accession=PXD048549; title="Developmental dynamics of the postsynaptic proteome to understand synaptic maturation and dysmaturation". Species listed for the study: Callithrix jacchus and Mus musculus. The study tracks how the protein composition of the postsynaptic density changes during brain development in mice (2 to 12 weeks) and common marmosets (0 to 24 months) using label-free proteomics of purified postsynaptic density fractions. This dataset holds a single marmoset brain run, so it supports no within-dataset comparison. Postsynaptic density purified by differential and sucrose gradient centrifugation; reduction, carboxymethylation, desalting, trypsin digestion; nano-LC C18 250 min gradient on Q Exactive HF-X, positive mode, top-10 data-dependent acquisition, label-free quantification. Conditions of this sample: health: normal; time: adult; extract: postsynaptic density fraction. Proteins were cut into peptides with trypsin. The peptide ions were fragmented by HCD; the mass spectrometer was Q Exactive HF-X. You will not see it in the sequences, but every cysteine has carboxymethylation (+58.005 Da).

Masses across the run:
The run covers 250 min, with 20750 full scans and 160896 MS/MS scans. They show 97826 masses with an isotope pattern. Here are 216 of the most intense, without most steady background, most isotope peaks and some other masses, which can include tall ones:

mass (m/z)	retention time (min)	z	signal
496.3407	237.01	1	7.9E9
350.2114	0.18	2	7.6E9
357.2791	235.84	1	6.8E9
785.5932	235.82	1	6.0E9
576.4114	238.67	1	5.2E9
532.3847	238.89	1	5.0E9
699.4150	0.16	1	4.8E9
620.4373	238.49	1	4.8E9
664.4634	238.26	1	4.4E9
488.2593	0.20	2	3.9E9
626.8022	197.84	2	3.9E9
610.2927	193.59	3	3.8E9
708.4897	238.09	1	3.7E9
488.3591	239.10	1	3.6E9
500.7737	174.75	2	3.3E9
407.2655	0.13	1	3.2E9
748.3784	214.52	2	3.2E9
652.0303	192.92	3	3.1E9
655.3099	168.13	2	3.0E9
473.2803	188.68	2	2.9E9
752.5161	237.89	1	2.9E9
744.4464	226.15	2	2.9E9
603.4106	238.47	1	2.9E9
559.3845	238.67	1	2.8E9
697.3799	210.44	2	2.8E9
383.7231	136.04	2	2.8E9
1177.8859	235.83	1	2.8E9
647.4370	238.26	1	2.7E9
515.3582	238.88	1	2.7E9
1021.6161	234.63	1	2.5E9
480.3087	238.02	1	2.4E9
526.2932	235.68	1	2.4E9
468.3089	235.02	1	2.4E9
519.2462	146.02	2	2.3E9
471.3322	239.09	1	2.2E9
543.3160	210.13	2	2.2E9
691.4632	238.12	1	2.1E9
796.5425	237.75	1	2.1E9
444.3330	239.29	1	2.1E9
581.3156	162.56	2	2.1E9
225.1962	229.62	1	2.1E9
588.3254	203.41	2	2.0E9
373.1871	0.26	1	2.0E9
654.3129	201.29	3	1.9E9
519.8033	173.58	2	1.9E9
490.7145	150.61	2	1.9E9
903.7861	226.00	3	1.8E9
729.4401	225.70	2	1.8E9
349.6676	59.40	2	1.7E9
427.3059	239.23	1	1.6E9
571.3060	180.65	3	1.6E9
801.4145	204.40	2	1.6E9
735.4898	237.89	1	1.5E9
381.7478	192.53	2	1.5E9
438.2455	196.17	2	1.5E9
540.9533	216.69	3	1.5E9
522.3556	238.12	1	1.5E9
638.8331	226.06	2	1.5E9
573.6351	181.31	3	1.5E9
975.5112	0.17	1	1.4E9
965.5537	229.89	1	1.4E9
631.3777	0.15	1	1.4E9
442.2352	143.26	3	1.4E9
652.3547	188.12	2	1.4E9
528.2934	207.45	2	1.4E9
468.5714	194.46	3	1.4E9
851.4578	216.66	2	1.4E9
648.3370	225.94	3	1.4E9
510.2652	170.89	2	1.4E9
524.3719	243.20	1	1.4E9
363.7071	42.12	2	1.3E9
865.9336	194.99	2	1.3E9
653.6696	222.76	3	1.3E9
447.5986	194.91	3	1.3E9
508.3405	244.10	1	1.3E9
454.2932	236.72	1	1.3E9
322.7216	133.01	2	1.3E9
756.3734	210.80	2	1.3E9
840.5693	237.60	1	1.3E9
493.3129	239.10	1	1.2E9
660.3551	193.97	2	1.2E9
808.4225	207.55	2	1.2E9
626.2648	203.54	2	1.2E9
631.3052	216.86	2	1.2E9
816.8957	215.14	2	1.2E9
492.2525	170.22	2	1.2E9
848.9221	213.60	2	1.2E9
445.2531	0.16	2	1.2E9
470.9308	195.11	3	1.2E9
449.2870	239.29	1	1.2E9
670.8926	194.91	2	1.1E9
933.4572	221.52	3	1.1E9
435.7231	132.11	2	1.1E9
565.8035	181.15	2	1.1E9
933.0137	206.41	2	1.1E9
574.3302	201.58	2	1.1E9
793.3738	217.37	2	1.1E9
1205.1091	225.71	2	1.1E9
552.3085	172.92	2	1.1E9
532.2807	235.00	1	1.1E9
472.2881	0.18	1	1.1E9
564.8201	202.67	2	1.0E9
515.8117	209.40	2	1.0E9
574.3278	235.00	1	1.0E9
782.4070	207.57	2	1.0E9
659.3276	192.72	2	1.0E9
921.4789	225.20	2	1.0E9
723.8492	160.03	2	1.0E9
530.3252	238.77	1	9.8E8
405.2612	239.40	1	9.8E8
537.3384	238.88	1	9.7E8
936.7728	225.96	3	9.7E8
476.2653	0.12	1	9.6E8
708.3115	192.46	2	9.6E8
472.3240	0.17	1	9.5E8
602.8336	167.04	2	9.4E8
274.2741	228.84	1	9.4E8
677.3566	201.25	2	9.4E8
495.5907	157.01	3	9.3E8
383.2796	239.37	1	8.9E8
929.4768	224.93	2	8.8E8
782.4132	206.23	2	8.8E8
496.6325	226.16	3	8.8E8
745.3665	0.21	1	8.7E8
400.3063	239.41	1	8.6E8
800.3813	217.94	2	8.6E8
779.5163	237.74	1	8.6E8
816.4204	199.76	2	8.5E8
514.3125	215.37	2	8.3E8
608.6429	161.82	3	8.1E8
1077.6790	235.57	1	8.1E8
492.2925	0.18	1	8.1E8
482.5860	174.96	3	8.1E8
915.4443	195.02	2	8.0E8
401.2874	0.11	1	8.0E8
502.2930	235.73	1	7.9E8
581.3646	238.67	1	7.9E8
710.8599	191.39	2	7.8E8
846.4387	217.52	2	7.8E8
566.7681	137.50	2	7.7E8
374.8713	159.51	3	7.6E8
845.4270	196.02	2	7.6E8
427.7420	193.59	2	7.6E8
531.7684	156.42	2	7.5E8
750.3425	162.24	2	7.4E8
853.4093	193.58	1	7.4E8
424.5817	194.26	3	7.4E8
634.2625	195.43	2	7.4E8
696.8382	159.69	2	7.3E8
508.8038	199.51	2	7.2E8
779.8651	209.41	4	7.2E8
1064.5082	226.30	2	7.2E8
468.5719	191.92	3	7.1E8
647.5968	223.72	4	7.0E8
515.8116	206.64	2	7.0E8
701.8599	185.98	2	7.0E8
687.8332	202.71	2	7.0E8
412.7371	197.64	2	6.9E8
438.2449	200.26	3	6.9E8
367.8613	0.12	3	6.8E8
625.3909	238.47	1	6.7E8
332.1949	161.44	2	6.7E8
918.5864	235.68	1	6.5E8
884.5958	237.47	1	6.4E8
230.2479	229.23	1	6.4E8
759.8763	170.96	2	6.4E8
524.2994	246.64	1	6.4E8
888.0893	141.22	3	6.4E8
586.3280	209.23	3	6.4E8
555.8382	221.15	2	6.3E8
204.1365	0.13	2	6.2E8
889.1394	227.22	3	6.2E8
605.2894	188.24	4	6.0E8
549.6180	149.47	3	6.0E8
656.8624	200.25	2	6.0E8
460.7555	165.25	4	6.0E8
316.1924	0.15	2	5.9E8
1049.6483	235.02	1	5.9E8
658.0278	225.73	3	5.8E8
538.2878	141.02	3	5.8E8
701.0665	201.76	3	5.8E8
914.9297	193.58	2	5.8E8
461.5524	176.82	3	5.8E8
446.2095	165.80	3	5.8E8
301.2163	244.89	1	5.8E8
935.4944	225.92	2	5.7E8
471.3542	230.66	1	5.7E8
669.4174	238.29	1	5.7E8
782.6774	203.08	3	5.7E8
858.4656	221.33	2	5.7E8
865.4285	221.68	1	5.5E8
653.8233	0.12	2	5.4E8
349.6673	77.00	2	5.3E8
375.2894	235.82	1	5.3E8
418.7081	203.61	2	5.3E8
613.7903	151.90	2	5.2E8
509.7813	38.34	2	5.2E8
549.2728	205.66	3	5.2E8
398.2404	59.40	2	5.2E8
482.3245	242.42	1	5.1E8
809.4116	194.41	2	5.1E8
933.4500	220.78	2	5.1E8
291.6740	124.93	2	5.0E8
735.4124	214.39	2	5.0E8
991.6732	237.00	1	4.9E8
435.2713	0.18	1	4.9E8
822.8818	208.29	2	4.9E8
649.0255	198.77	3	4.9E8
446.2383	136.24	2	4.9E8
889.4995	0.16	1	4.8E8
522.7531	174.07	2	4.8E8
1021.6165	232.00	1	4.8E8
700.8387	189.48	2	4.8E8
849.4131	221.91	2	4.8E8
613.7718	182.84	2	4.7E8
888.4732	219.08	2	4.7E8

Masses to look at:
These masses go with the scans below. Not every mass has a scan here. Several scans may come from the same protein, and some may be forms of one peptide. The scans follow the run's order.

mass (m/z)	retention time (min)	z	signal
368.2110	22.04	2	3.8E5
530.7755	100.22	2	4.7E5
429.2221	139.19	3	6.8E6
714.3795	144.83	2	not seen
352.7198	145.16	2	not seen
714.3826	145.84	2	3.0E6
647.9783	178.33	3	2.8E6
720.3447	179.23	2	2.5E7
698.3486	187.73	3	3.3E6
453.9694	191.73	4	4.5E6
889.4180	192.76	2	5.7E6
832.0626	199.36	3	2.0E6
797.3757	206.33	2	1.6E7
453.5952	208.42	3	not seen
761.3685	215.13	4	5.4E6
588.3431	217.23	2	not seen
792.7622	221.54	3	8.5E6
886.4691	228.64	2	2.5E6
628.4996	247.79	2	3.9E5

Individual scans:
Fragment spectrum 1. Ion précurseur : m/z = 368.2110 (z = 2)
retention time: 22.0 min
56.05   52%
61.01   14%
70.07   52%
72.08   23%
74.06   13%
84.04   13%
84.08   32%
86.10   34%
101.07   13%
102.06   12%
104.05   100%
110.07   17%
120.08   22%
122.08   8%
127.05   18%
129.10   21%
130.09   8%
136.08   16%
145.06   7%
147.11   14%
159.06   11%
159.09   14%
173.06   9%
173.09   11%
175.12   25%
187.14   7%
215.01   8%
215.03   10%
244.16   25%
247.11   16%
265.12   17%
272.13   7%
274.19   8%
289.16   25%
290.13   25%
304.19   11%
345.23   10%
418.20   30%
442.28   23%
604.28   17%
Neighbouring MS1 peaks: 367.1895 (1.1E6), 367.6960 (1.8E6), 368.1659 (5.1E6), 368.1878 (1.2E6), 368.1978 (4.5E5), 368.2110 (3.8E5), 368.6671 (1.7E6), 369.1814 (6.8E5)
Fragment matches: no ion series assigned
What it could be: none found

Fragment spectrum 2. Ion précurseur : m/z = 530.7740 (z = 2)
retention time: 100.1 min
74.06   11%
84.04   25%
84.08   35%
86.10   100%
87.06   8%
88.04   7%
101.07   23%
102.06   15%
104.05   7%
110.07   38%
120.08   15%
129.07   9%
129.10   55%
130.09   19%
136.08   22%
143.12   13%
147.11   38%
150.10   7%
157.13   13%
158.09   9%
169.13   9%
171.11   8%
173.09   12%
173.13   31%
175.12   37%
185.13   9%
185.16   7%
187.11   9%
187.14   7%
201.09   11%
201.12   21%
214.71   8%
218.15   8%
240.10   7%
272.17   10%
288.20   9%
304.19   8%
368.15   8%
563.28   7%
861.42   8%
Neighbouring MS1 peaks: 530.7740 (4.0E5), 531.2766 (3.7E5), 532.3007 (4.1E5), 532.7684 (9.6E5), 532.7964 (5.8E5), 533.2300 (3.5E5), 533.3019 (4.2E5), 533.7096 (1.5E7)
Fragment matches: 84.04 is Q-NH3 immonium | 84.08 is K-NH3 immonium | 86.10 is L/I immonium | 101.07 is a1 | 129.10 is y1-H2O | 130.09 is y1-NH3 | 147.11 is y1 | 240.10 is b2-NH3 | 368.15 is b3-NH3 | 563.28 is y5
What it could be:
- QQQLLAACK, probability 90%

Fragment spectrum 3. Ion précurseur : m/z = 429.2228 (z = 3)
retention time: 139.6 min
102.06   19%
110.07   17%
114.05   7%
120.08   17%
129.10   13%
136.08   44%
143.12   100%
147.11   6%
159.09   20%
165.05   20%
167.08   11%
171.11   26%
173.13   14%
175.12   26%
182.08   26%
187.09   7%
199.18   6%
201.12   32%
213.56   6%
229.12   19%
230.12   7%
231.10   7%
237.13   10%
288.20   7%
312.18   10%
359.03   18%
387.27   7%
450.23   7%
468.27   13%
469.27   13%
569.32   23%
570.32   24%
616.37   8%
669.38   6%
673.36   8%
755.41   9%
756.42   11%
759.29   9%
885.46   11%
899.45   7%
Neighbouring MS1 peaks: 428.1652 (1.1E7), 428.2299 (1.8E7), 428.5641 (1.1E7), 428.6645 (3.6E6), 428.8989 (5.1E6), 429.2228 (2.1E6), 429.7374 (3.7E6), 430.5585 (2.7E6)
Fragment matches: 102.06 is E immonium | 159.09 is W immonium | 173.13 is a2 | 175.12 is y1 | 201.12 is b2 | 450.23 is y8++ | 673.36 is y6 | 899.45 is y8
What it could be:
- LSWPESEGKPR, probability 90%

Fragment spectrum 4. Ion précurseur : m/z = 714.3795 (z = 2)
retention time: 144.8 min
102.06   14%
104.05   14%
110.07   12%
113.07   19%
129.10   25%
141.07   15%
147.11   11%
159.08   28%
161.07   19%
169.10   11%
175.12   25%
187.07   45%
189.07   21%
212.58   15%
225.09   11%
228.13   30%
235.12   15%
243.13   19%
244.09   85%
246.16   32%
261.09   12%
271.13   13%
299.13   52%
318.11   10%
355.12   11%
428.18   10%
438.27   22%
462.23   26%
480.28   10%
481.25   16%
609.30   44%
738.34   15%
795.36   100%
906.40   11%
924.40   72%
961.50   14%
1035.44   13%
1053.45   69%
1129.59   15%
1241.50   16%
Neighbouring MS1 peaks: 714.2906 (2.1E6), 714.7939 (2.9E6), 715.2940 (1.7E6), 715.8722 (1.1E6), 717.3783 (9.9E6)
Fragment matches: 102.06 is E immonium | 129.10 is y1-H2O | 147.11 is y1 | 228.13 is b3 | 438.27 is y4 | 481.25 is y9++ | 961.50 is y9 | 1129.59 is y11
What it could be:
- GGIAPAPEAPEPPPK, probability 90%

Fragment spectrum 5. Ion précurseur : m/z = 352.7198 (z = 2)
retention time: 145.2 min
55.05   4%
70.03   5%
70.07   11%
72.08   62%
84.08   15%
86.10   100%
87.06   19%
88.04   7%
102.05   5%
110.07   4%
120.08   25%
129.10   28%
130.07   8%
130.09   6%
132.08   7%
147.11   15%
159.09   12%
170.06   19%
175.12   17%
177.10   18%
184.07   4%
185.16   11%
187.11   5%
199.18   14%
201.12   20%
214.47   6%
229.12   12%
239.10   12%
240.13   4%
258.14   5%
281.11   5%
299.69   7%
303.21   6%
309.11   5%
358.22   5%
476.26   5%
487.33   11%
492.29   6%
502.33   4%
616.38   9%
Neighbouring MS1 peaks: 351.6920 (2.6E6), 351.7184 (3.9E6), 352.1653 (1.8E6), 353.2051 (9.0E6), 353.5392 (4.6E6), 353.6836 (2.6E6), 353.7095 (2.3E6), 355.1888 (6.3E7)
Fragment matches: no ion series assigned
What it could be: not identified

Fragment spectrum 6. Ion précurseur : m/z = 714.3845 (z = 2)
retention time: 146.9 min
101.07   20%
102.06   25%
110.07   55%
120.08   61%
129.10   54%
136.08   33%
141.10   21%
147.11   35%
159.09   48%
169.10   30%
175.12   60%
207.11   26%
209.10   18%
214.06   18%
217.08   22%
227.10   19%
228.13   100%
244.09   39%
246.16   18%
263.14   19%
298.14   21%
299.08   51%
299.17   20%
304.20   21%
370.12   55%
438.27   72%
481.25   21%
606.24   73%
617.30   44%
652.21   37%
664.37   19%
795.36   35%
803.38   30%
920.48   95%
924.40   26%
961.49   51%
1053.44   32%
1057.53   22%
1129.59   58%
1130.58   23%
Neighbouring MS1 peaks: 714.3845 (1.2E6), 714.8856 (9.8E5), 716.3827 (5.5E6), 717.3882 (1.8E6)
The same precursor as scan 4, but 2 min later. Shared peaks include scan 4's b3, y1, y4, y9, y9++ and y11.
Fragment matches: 102.06 is E immonium | 129.10 is y1-H2O | 147.11 is y1 | 228.13 is b3 | 298.14 is internal-APE | 299.17 is b4 | 438.27 is y4 | 481.25 is y9++ | 664.37 is y6 | 961.49 is y9 | 1129.59 is y11
What it could be:
- GGIAPAPEAPEPPPK, probability 90%

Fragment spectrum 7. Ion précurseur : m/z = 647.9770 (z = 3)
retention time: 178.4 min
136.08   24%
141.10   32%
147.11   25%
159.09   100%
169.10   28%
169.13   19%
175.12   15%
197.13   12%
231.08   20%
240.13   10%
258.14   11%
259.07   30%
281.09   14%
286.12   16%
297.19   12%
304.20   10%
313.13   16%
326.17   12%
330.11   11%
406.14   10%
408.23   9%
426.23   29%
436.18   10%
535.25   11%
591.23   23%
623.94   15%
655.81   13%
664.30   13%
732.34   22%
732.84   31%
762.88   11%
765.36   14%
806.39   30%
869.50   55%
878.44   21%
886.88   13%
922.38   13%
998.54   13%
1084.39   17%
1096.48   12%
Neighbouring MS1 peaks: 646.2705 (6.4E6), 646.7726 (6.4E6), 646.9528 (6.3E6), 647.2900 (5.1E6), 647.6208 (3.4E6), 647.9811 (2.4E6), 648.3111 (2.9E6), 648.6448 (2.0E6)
Fragment matches: 147.11 is y1 | 159.09 is W immonium | 258.14 is y2-NH3 | 313.13 is b3-H2O | 436.18 is y3 | 535.25 is y4 | 655.81 is y11++ | 664.30 is y5 | 762.88 is y13++ | 806.39 is y14++ | 1096.48 is y9
What it could be:
- GSWSTLTLSHAHEVCQK, probability 99%

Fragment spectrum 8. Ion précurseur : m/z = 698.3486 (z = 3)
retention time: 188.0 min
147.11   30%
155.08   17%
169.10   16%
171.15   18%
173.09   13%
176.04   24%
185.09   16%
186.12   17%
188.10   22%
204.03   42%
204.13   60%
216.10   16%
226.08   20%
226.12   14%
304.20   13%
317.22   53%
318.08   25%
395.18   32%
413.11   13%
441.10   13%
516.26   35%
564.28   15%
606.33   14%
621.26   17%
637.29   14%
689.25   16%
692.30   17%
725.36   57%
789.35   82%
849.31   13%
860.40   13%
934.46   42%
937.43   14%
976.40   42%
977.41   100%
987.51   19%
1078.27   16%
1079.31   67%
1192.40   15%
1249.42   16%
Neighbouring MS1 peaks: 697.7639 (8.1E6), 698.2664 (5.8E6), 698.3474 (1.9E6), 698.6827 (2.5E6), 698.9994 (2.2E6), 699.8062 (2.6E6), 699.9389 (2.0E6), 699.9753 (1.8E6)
Fragment matches: 516.26 is y11++ | 637.29 is y7 | 934.46 is y10
What it could be:
- STGGPPGSGPLPGPPSLSSGSGSR, probability 60%
Another precursor seems to contribute: ATAEFSTQTPSLAPASDM[Oxidation]PR (3+, m/z 698.66): 173.09 is b2 | 621.26 is y5 | 692.30 is y6 | 789.35 is y7 | 860.40 is y8 | 937.43 is b9

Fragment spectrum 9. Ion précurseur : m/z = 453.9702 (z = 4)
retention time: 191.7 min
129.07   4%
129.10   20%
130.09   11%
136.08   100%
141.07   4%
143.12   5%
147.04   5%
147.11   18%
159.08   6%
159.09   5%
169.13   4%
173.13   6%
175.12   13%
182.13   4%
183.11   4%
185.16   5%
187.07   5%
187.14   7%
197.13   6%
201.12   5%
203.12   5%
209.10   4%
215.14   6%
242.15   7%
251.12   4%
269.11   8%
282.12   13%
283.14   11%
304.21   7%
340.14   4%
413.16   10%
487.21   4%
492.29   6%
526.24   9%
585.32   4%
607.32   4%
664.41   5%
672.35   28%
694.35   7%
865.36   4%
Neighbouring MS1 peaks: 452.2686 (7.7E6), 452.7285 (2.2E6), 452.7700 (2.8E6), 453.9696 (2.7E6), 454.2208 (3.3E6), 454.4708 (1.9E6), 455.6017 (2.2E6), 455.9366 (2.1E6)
Fragment matches: 129.10 is y1-H2O | 130.09 is y1-NH3 | 136.08 is Y immonium | 147.11 is y1 | 173.13 is internal-IS-CO | 183.11 is internal-IS-H2O | 187.14 is internal-TI-CO | 197.13 is internal-TI-H2O | 201.12 is internal-IS | 209.10 is internal-HA | 215.14 is internal-TI | 269.11 is internal-MH | 282.12 is internal-SGH | 283.14 is a2 | 340.14 is internal-MHA | 413.16 is internal-SGHM | 487.21 is internal-FMHA | 585.32 is y5 | 672.35 is y6
What it could be:
- YFMHAYNTISGHMLK, probability 60%

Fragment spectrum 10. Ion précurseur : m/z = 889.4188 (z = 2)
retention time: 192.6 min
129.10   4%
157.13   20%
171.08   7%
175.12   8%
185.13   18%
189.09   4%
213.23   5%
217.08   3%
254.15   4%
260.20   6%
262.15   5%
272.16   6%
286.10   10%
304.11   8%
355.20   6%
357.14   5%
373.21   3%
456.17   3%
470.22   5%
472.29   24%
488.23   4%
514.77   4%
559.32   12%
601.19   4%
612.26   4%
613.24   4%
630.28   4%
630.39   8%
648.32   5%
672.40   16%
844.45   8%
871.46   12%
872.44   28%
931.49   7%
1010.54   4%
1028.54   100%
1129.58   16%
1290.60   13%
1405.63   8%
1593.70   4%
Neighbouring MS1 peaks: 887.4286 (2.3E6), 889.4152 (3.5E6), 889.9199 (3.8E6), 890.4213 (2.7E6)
Fragment matches: 157.13 is a2 | 171.08 is internal-ST-H2O | 175.12 is y1 | 185.13 is b2 | 189.09 is internal-ST | 217.08 is internal-TD | 254.15 is b3-H2O | 262.15 is y2 | 272.16 is b3 | 286.10 is internal-STD-H2O | 304.11 is internal-STD | 355.20 is b4-H2O | 357.14 is internal-PSGD | 373.21 is b4 | 470.22 is b5-H2O | 472.29 is y4 | 488.23 is b5 | 514.77 is y10++ | 559.32 is y5 | 672.40 is y6 | 844.45 is y8 | 931.49 is y9 | 1028.54 is y10 | 1129.58 is y11 | 1290.60 is y12 | 1405.63 is y13 | 1593.70 is y15
What it could be:
- ALSTDCTPSGDLSPLSR, probability 99%

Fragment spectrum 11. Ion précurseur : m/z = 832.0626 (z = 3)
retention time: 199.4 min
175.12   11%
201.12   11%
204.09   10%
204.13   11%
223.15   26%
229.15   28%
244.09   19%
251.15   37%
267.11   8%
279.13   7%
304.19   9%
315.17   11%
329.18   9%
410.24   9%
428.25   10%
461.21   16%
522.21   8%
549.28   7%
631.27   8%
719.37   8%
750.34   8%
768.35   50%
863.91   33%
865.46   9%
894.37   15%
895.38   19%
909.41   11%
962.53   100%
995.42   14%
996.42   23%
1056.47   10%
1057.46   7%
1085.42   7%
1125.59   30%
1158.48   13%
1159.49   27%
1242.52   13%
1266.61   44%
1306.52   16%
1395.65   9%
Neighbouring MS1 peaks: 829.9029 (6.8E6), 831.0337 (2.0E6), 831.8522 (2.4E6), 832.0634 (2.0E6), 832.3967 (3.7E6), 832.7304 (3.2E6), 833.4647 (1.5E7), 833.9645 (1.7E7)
Fragment matches: 223.15 is a2 | 251.15 is b2 | 279.13 is y2 | 461.21 is internal-PPHE | 549.28 is y4 | 750.34 is b7-H2O | 768.35 is b7 | 863.91 is y15++ | 909.41 is y8 | 1056.47 is y9 | 1266.61 is y11 | 1395.65 is y12
What it could be:
- HLSDSLDPPHEPLFSGTDRNPY, probability 90%

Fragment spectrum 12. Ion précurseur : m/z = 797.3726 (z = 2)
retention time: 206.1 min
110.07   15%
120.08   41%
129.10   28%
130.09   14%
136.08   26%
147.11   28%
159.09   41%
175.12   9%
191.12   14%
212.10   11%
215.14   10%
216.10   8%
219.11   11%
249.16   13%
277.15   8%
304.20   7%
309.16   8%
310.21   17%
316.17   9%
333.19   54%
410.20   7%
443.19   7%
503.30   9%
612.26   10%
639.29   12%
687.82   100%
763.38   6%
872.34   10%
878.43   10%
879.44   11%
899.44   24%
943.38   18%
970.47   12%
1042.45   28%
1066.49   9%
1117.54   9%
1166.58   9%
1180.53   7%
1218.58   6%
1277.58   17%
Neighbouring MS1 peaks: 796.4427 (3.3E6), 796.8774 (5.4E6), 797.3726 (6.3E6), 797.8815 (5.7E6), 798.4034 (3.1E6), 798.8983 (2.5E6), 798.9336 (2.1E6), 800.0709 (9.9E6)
Fragment matches: 120.08 is F immonium | 129.10 is y1-H2O | 130.09 is y1-NH3 | 147.11 is y1 | 159.09 is W immonium | 191.12 is a2 | 219.11 is b2 | 316.17 is b3 | 333.19 is y2 | 503.30 is y4 | 763.38 is y6 | 1066.49 is y9
What it could be:
- FAPPDTSDMEAVWK, probability 90%

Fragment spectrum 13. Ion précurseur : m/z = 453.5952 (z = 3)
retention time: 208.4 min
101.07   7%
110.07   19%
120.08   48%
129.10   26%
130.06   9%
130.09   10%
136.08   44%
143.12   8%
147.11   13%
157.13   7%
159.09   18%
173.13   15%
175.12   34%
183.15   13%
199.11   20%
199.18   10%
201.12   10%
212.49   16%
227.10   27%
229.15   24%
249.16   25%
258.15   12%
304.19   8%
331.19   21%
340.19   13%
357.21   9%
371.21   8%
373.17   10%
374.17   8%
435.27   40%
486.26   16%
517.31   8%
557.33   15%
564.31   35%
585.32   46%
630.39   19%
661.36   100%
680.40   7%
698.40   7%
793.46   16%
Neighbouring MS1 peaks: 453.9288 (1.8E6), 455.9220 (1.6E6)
Fragment matches: 120.08 is F immonium | 175.12 is y1 | 199.11 is internal-PE-CO | 227.10 is internal-PE | 258.15 is b2 | 331.19 is y5++ | 340.19 is internal-LPE | 373.17 is b3 | 374.17 is internal-PEF | 435.27 is y3 | 486.26 is b4 | 557.33 is a5 | 564.31 is y4 | 585.32 is b5 | 661.36 is y5 | 680.40 is b6-H2O | 698.40 is b6
What it could be:
- KEDLVLPEFLR, probability 99%

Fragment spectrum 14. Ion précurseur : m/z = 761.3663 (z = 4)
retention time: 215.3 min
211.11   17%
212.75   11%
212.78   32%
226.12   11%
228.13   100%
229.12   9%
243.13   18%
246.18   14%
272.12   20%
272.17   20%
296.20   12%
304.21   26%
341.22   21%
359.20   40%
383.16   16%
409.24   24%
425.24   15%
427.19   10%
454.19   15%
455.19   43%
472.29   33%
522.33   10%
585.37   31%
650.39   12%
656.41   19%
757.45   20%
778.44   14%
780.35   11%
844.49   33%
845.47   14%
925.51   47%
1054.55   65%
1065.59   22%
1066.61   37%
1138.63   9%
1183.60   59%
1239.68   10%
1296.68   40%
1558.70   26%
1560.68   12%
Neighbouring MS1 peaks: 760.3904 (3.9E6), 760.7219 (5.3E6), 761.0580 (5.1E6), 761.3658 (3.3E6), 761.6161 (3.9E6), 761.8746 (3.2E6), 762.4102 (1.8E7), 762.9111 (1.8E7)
Fragment matches: 228.13 is y4-NH3++ | 272.17 is y2 | 341.22 is internal-LQV | 359.20 is y3 | 455.19 is internal-PGGGGE | 472.29 is y4 | 585.37 is y5 | 656.41 is y6 | 757.45 is y7 | 844.49 is y8 | 1558.70 is b13
What it could be:
- SCHQGLAYHYLQVPGGGGEWSTALLSPR, probability 90%

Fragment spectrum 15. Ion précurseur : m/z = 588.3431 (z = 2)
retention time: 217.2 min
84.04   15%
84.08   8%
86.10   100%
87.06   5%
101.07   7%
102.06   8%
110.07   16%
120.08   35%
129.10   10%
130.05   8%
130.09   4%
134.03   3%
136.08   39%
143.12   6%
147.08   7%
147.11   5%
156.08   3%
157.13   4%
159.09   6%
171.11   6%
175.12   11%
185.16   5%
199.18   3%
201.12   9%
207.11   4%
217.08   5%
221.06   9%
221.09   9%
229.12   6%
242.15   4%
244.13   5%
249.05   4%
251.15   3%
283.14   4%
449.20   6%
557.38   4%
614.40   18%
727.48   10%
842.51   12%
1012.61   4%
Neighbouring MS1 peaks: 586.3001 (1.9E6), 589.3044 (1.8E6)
Fragment matches: 86.10 is L/I immonium | 136.08 is Y immonium | 143.12 is internal-GL-CO | 171.11 is internal-GL | 175.12 is y1 | 201.12 is internal-LD-CO | 221.09 is b2 | 229.12 is internal-LD | 449.20 is b4 | 557.38 is y5 | 614.40 is y6 | 727.48 is y7 | 842.51 is y8 | 1012.61 is y10
What it could be:
- YGLDLGGLLVR, probability 99%

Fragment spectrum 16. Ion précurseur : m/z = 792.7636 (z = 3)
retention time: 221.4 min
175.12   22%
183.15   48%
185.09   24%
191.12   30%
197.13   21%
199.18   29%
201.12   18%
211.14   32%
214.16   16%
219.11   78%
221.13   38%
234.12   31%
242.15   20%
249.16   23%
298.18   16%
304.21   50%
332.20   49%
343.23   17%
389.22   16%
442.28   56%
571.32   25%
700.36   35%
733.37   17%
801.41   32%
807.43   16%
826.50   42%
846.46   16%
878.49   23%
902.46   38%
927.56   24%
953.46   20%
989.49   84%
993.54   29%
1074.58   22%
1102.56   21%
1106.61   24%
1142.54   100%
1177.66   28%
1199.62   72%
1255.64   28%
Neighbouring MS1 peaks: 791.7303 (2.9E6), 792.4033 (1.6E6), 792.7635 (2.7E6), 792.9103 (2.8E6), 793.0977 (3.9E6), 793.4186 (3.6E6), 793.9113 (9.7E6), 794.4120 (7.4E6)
Fragment matches: 175.12 is y1 | 298.18 is internal-PLS | 332.20 is internal-FLA | 442.28 is y4 | 571.32 is y5 | 700.36 is y6 | 801.41 is y7 | 846.46 is b7 | 902.46 is y8 | 989.49 is y9 | 993.54 is b8 | 1102.56 is y10 | 1106.61 is b9 | 1177.66 is b10 | 1199.62 is y11
What it could be:
- AKYEQLLFLAPLSTTEEPLGR, probability 99%

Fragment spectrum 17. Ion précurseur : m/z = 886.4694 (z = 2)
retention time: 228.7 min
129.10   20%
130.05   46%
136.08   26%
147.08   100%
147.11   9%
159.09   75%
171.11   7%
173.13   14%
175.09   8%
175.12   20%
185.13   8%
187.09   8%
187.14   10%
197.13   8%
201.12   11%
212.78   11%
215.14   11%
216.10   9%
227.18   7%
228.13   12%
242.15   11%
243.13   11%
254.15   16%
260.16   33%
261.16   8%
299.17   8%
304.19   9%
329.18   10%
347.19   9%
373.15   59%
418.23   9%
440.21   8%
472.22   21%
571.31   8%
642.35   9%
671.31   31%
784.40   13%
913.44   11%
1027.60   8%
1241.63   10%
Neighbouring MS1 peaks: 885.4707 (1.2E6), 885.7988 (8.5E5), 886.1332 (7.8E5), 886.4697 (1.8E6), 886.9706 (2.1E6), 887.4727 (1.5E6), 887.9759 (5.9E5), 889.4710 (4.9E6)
Fragment matches: 130.05 is y1-NH3 | 147.08 is y1 | 159.09 is W immonium | 173.13 is internal-SL-CO | 185.13 is internal-AI | 201.12 is internal-SL | 216.10 is internal-SQ | 227.18 is internal-IL | 228.13 is internal-VQ | 242.15 is y2-H2O | 243.13 is y2-NH3 | 260.16 is y2 | 299.17 is internal-VQA | 329.18 is y3-H2O | 347.19 is y3 | 373.15 is b3 | 418.23 is y4 | 472.22 is b4 | 671.31 is b6 | 784.40 is b7 | 913.44 is b8 | 1241.63 is b11
What it could be:
- DAWVQAIESQILASLQ, probability 99%

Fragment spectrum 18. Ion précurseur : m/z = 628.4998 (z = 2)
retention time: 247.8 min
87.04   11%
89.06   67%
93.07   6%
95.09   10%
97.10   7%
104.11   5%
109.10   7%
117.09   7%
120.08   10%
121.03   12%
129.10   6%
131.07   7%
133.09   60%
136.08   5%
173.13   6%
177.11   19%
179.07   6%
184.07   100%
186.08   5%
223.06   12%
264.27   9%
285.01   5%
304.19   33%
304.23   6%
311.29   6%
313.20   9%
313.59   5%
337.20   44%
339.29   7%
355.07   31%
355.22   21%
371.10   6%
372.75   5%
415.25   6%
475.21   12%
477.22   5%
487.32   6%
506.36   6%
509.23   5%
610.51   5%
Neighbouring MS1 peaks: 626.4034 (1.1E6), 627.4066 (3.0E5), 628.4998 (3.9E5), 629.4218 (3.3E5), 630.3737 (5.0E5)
Fragment matches: no ion series assigned
What it could be: no confident match

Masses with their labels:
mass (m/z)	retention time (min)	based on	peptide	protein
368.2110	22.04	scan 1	no label	-
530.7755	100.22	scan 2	QQQLLAACK	AGAP2
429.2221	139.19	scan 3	LSWPESEGKPR	AGAP2
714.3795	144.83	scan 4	GGIAPAPEAPEPPPK	DLGAP4
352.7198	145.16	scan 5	no label	-
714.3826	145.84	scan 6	GGIAPAPEAPEPPPK	DLGAP4
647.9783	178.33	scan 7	GSWSTLTLSHAHEVCQK	DLGAP4
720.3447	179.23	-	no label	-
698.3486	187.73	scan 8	STGGPPGSGPLPGPPSLSSGSGSR (uncertain)	AGAP2, if the peptide is right
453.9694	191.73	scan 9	YFMHAYNTISGHMLK (uncertain)	DLGAP4, if the peptide is right
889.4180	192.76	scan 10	ALSTDCTPSGDLSPLSR	AGAP2
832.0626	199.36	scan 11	HLSDSLDPPHEPLFSGTDRNPY	DLGAP4
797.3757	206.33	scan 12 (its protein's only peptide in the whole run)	FAPPDTSDMEAVWK	Vapb (rests on one peptide)
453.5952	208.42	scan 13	KEDLVLPEFLR	RGS12
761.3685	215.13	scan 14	SCHQGLAYHYLQVPGGGGEWSTALLSPR	DLGAP4
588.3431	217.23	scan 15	YGLDLGGLLVR	RGS12
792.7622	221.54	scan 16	AKYEQLLFLAPLSTTEEPLGR	AGAP2
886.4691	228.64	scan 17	DAWVQAIESQILASLQ	AGAP2 (or a close relative)
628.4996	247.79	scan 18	no label	-

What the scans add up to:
- Scans 2, 3, 10, 16 and 17: 5 peptides of Arf-GAP with GTPase, ANK repeat and PH domain-containing protein 2 (AGAP2, F6PYY5). These scans cover residues 210-220, 571-579, 805-821, 898-913 and 1035-1055 of its 1191 residues. 1 of the peptides could also come from a close relative. Scan 8 may belong here too.
- Scans 4, 6, 7, 11 and 14: 4 peptides of DLG associated protein 4 (DLGAP4, U3DH54). These scans cover residues 11-32, 292-308, 322-349 and 620-634 of its 988 residues. Scan 9 may belong here too.
- Scans 13 and 15: 2 peptides of Regulator of G-protein signaling 12 (RGS12, A0A2R8MXX8). These scans cover residues 1060-1070 and 1204-1214 of its 1576 residues.